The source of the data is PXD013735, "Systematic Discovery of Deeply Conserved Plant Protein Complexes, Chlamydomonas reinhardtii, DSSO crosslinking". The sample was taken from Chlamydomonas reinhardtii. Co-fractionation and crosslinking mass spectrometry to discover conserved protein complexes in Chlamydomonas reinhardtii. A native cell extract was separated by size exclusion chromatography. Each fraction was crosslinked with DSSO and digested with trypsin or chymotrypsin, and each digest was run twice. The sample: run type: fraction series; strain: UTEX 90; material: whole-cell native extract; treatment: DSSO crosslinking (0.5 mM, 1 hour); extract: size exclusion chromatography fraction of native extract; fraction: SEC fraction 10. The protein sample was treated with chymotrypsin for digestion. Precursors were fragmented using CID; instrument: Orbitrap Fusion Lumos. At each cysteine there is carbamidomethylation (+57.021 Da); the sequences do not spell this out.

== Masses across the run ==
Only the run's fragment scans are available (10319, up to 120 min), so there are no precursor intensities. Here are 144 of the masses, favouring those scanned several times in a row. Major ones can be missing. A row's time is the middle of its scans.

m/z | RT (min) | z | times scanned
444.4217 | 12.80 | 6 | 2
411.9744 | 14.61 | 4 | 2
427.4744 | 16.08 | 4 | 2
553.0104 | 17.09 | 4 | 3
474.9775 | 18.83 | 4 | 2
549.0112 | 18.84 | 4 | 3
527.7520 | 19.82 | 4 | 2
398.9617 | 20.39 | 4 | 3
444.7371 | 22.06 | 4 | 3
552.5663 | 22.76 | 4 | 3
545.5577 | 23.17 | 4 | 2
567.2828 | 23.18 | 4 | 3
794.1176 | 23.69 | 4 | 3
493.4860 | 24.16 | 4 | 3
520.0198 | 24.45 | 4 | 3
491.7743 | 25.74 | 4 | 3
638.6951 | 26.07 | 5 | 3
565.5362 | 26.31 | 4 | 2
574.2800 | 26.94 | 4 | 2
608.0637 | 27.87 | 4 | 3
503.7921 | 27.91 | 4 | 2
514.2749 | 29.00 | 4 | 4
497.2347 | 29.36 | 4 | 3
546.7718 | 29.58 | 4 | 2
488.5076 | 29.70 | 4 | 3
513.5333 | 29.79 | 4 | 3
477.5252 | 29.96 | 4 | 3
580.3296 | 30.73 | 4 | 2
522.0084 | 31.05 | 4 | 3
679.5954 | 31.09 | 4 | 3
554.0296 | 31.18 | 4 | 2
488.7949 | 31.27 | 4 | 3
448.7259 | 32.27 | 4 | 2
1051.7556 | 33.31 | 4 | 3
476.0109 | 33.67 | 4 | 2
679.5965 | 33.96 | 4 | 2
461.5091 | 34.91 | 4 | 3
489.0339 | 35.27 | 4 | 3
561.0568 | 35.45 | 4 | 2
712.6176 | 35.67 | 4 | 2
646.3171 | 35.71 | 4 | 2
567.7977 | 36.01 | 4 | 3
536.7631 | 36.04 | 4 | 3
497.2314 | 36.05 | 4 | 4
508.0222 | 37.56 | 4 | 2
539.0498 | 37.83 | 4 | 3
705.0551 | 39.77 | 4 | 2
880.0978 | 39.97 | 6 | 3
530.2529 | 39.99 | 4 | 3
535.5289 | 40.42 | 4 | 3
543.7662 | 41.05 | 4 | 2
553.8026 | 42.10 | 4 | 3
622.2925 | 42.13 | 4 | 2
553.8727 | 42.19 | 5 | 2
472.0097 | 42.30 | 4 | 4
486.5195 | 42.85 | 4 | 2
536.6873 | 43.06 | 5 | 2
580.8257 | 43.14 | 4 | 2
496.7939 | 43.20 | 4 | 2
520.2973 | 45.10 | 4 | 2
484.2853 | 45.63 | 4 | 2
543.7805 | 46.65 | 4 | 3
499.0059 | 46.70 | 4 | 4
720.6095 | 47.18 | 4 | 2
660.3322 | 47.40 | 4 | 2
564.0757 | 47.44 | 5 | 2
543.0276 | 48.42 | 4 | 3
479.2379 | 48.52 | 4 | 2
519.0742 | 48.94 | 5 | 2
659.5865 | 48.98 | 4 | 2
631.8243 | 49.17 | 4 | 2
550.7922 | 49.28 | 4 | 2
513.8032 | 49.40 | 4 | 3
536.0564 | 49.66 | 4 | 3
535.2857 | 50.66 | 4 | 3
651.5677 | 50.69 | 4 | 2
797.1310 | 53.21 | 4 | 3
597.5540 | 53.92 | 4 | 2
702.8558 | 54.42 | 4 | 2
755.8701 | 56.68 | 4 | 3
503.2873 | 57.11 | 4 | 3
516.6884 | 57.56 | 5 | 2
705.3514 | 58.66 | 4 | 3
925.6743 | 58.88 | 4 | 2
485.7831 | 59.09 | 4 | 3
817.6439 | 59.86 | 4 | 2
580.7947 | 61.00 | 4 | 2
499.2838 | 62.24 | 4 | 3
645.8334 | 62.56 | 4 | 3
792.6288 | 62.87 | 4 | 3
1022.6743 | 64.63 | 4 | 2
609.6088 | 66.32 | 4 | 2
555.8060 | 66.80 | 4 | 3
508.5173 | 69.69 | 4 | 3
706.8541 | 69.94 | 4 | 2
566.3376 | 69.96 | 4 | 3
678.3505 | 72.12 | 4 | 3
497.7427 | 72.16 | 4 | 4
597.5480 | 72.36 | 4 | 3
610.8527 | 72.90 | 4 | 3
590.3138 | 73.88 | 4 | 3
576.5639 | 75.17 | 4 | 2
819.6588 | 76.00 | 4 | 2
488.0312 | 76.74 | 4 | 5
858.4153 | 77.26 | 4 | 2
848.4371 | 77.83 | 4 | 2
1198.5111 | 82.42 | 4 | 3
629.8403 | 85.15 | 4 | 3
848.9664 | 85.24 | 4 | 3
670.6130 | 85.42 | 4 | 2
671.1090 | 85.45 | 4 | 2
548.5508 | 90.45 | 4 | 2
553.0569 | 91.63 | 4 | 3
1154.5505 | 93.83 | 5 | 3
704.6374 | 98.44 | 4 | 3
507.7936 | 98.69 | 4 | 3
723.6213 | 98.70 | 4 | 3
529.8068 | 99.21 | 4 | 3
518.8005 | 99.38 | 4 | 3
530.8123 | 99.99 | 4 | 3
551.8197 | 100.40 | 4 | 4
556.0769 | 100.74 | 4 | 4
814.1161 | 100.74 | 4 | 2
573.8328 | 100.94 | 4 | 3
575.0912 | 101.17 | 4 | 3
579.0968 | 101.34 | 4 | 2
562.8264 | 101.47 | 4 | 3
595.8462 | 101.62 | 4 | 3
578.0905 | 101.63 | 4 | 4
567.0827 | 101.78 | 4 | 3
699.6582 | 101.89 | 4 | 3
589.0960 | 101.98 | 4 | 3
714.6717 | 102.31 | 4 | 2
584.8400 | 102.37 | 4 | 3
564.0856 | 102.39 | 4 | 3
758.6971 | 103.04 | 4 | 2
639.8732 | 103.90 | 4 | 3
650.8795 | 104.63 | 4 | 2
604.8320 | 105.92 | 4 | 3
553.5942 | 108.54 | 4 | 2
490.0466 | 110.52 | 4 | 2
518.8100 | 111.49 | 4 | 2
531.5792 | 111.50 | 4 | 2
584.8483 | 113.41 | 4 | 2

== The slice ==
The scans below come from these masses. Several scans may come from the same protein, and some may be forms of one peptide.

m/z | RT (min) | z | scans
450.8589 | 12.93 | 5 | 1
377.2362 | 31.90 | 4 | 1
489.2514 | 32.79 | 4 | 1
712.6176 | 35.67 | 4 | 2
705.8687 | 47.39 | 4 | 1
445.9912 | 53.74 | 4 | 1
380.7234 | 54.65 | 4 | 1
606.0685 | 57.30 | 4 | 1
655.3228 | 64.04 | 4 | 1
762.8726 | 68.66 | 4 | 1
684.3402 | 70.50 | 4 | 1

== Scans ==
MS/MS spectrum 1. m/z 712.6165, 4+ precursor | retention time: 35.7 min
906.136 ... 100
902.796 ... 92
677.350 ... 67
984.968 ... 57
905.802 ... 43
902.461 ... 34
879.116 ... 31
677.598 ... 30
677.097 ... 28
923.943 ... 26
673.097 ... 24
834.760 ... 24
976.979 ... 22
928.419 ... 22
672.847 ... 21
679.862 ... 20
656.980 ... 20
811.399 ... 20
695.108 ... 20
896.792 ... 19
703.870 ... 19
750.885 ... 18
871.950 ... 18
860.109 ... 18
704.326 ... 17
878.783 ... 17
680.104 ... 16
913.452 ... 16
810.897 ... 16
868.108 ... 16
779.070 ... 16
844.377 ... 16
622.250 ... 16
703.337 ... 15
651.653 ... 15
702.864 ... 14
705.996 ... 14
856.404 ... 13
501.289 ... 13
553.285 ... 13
Fragment matches: 501.289 is y9^2 | 750.885 is y14^2 | 871.950 is y16^2 +EI | 878.783 is y25^3 | 902.461 is y26^3 +A | 677.097 is y26^4 | 553.285 is b12^2 | 810.897 is b17^2 | 923.943 is b19^2 +PE | 868.108 is b26^3 | 905.802 is b27^3 +I | 677.350 is y26^4 iso1 | 677.598 is y26^4 iso2 | 811.399 is b17^2 iso1 | 879.116 is y25^3 iso1 | 902.796 is y26^3 iso1 | 906.136 is b27^3 iso1
Match: AAAGGSVGKKYDEIDSAPEEKARGITIN (0.90)

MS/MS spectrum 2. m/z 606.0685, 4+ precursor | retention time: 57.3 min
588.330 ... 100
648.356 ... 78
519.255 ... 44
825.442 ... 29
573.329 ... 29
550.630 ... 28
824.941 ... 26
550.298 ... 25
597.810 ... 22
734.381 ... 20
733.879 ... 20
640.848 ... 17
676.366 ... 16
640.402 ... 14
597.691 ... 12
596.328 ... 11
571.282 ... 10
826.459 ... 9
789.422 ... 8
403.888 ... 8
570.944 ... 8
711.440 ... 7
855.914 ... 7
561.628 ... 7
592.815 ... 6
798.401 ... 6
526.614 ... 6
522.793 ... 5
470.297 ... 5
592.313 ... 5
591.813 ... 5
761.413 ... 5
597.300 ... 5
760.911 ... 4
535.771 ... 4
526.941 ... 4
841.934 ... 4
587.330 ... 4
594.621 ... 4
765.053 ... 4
Fragment matches: 403.888 is y10^3 | 640.848 is y11^2 +A | 676.366 is y12^2 +A | 733.879 is y13^2 +D | 798.401 is y14^2 +E | 855.914 is y15^2 +D | 570.944 is y15^3 | 594.621 is y16^3 +A | 765.053 is y21^3 | 470.297 is b4 | 640.402 is b6 +GL | 711.440 is b7 +A | 826.459 is b8 +D | 535.771 is b10^2 +ED | 596.328 is y10-H2O^2 | 571.282 is y15^3 iso1 | 734.381 is y13^2 iso1
Match: KDILGLADEDAAPVHIEVGRRM(ox) (0.90)

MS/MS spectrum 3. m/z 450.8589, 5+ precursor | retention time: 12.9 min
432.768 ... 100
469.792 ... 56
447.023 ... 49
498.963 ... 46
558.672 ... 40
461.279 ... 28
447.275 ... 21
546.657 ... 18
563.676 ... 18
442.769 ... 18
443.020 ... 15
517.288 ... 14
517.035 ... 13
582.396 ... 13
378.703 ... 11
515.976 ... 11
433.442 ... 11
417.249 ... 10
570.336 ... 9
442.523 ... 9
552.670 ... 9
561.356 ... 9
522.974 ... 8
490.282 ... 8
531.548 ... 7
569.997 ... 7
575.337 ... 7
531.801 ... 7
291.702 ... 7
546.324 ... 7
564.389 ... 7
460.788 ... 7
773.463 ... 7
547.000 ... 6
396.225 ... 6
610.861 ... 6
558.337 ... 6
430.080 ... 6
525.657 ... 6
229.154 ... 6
Fragment matches: nothing assigned
Match: no reliable match

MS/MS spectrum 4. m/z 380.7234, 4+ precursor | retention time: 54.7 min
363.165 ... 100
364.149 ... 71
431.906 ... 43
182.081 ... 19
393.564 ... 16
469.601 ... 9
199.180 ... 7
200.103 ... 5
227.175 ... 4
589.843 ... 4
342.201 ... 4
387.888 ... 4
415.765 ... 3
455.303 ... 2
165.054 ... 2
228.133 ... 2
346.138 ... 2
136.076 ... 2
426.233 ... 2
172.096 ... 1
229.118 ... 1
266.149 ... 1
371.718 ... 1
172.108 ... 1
Fragment matches: 415.765 is y7^2 | 589.843 is y10^2 +PNH | 393.564 is y10^3 | 431.906 is y11^3 +D | 469.601 is y12^3 +L | 227.175 is b2 +LL | 342.201 is b3 +D | 199.180 is a2
Match: LLDPNHPGKIRLF (0.90)

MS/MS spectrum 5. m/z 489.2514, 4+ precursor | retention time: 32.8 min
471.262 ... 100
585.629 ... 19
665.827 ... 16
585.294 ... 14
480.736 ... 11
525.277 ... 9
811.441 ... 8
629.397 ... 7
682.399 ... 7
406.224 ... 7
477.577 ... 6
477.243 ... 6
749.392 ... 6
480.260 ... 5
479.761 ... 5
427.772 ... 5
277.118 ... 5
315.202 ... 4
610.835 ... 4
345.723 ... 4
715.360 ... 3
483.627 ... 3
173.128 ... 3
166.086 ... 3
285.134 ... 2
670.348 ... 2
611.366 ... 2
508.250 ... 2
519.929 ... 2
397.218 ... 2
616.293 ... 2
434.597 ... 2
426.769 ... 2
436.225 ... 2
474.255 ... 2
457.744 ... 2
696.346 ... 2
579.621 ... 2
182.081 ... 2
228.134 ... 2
Fragment matches: 397.218 is y3 +QLH | 525.277 is y4 +Q | 585.294 is y16^3 | 616.293 is b12^2 | 665.827 is b13^2 +V | 715.360 is b14^2 +V | 477.243 is b14^3 | 519.929 is b15^3 +Q | 508.250 is y4-NH3 | 173.128 is a2 | 477.577 is b14^3 iso1 | 585.629 is y16^3 iso1
Match: SLGDGSKEKEAEVVQQLH (0.90)

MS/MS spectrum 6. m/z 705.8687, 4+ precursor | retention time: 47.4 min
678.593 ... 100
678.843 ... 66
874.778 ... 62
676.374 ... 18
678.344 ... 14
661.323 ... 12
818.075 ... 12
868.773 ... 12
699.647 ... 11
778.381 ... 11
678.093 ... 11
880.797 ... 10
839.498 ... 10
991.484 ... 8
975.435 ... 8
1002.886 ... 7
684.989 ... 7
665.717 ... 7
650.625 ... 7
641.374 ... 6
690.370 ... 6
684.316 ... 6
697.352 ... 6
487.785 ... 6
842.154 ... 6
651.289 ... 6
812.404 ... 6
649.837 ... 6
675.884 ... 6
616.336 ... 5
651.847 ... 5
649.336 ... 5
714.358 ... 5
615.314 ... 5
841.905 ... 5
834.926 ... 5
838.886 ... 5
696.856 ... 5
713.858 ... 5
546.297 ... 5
Fragment matches: 649.336 is y11^2 | 713.858 is y12^2 +E | 778.381 is y13^2 +E | 834.926 is y14^2 +I | 991.484 is y17^2 +PTD | 661.323 is y17^3 | 818.075 is y22^3 | 874.778 is y24^3 +GL | 839.498 is b9 | 649.837 is y11^2 iso1 | 714.358 is y12^2 iso1
Match: VVGLGDKVAPTDIEEGM(ox)RVGVDRTKY (0.90)

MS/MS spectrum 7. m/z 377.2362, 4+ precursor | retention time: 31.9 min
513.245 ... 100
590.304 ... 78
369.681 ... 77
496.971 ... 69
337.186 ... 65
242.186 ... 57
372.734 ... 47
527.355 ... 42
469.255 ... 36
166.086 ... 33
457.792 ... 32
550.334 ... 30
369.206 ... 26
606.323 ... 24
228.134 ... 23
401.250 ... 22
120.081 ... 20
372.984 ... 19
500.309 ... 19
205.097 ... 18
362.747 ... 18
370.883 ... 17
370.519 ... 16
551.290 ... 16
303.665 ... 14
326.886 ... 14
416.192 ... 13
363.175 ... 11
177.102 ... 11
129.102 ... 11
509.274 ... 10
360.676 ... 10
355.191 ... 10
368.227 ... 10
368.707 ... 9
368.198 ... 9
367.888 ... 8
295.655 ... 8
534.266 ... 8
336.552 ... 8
Fragment matches: 401.250 is y7^2 | 457.792 is y8^2 +I | 372.734 is p-H2O^4 | 372.984 is p-NH3^4
Match: QRPPLISAVKRQL (0.60)

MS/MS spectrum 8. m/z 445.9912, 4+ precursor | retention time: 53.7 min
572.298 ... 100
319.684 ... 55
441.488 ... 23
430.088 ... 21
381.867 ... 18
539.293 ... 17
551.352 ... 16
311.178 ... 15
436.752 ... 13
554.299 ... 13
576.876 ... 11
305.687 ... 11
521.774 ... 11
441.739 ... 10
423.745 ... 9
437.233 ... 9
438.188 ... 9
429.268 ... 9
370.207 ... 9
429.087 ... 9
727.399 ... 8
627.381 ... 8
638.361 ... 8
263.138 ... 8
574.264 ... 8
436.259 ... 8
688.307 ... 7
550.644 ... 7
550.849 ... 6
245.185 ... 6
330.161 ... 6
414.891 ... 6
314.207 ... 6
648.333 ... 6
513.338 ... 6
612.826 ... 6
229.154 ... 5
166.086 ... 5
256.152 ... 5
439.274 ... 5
Fragment matches: 166.086 is y1 +F | 521.774 is y8^2 | 572.298 is y9^2 +T | 381.867 is y9^3 | 414.891 is y10^3 +V | 311.178 is b3 +GRP | 539.293 is b5 +DL | 638.361 is b6 +V | 319.684 is b6^2 | 370.207 is b7^2 +T | 612.826 is y10-H2O^2 | 441.488 is p-H2O^4 | 441.739 is p-NH3^4 | 314.207 is internal-LVT
Match: GRPDLVTIRQVQDHF (0.90)

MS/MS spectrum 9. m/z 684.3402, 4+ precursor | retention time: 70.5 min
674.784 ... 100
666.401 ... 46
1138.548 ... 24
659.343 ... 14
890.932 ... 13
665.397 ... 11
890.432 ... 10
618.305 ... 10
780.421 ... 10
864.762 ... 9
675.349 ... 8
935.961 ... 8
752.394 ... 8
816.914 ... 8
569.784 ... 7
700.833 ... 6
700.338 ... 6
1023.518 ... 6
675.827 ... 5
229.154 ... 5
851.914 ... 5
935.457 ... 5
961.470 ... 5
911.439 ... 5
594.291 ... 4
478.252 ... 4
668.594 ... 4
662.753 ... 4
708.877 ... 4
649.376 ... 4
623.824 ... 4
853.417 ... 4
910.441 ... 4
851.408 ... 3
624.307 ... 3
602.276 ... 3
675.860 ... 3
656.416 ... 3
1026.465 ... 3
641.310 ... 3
Fragment matches: 623.824 is y11^2 | 659.343 is y12^2 +A | 708.877 is y13^2 +V | 752.394 is y14^2 +S | 816.914 is y15^2 +E | 890.432 is y16^2 +M(ox) | 961.470 is y18^2 +AA | 641.310 is y18^3 | 864.762 is y25^3 | 478.252 is b11^2 | 700.338 is b15-H2O^2 | 700.833 is b15-NH3^2 | 890.932 is y16^2 iso1
Match: AASNAKAAQAAM(ox)ESVAEAVEEAKPARF (0.90)

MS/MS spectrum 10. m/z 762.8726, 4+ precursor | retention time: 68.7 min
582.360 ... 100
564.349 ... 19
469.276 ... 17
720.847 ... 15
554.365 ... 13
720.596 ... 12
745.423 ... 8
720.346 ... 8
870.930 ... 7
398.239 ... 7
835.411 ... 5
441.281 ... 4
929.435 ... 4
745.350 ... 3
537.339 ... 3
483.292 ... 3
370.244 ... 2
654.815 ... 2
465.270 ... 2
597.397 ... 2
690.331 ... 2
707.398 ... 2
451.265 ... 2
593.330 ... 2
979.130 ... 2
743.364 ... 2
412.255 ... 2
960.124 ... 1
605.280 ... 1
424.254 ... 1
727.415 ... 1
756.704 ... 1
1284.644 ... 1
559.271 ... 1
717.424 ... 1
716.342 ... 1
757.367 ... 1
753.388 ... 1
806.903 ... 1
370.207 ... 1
Fragment matches: 757.367 is y13^2 | 806.903 is y14^2 +V | 835.411 is y15^2 +G | 870.930 is y16^2 +A | 960.124 is y26^3 | 720.346 is y26^4 | 979.130 is y27^3 +G | 605.280 is b11^2 | 654.815 is b12^2 +V | 690.331 is b13^2 +A | 720.596 is y26^4 iso1 | 720.847 is y26^4 iso2
Match: LGPFETHPSQDVAGVESPIFSDRKGNTY (0.90)

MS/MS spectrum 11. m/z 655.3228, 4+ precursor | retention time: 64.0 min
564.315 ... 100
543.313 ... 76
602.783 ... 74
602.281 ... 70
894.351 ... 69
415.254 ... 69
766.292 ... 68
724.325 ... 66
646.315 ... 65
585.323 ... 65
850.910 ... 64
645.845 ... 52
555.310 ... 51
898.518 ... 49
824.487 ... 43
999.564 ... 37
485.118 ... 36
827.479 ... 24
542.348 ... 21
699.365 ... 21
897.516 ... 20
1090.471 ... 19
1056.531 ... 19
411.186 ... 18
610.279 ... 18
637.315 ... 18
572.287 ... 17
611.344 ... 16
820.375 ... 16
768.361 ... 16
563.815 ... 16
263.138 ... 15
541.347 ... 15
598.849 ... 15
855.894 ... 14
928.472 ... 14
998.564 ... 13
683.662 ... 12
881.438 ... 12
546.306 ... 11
Fragment matches: 820.375 is y14^2 | 855.894 is y15^2 +A | 683.662 is y18^3 +PQI
Match: GRENIPQIAAEVDGKTEDEVREY (0.60)

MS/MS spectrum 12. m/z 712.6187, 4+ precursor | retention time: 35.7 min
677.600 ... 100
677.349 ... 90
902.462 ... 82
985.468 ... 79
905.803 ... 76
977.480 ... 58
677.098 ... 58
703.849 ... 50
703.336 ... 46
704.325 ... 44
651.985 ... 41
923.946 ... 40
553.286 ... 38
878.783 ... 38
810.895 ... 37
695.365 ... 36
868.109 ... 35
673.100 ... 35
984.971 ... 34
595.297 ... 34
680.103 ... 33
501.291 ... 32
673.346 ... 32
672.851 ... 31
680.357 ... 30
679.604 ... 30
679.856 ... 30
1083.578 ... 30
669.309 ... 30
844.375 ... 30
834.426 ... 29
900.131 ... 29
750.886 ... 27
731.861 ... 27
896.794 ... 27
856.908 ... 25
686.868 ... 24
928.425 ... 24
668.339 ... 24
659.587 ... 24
The same precursor as scan 1 and at about the same time. Shared peaks include scan 1's b19^2, b26^3, b27^3, y9^2, y14^2, y25^3, y26^3 and y26^4.
Fragment matches: 501.291 is y9^2 | 750.886 is y14^2 | 878.783 is y25^3 | 902.462 is y26^3 +A | 677.098 is y26^4 | 553.286 is b12^2 | 731.861 is b15^2 +EID | 810.895 is b17^2 +SA | 923.946 is b19^2 +PE | 834.426 is b25^3 | 868.109 is b26^3 +T | 905.803 is b27^3 +I | 677.349 is y26^4 iso1 | 677.600 is y26^4 iso2
Match: AAAGGSVGKKYDEIDSAPEEKARGITIN (0.90)

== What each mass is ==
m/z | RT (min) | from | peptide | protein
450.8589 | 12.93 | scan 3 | unlabelled | -
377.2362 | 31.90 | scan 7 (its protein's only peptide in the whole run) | QRPPLISAVKRQL (uncertain) | Uncharacterized protein (A0A2K3DX78), if the peptide is right (rests on one peptide)
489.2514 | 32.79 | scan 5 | SLGDGSKEKEAEVVQQLH | Chromatin-remodelling complex ATPase ISWI2 (Q4JLR9)
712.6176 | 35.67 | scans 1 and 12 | AAAGGSVGKKYDEIDSAPEEKARGITIN | tufA
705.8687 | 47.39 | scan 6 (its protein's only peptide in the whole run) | VVGLGDKVAPTDIEEGM(ox)RVGVDRTKY | AAA+ ATPase domain-containing protein (A8IV67) (rests on one peptide)
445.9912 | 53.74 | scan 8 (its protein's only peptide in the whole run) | GRPDLVTIRQVQDHF | Plastid-encoded RNA polymerase subunit alpha (A0A2K3D929) (rests on one peptide)
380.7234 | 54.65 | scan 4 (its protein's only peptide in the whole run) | LLDPNHPGKIRLF | rpoB2 (rests on one peptide)
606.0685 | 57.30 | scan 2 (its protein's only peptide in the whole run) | KDILGLADEDAAPVHIEVGRRM(ox) | Uncharacterized protein (A0A2K3DB95) (rests on one peptide)
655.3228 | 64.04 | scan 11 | GRENIPQIAAEVDGKTEDEVREY (uncertain) | Chromatin-remodelling complex ATPase ISWI2 (Q4JLR9), if the peptide is right
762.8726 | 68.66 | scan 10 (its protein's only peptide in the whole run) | LGPFETHPSQDVAGVESPIFSDRKGNTY | Uncharacterized protein (A8HZF9) (rests on one peptide)
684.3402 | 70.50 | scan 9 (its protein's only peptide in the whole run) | AASNAKAAQAAM(ox)ESVAEAVEEAKPARF | Methyl-accepting transducer domain-containing protein (A0A2K3DK43) (rests on one peptide)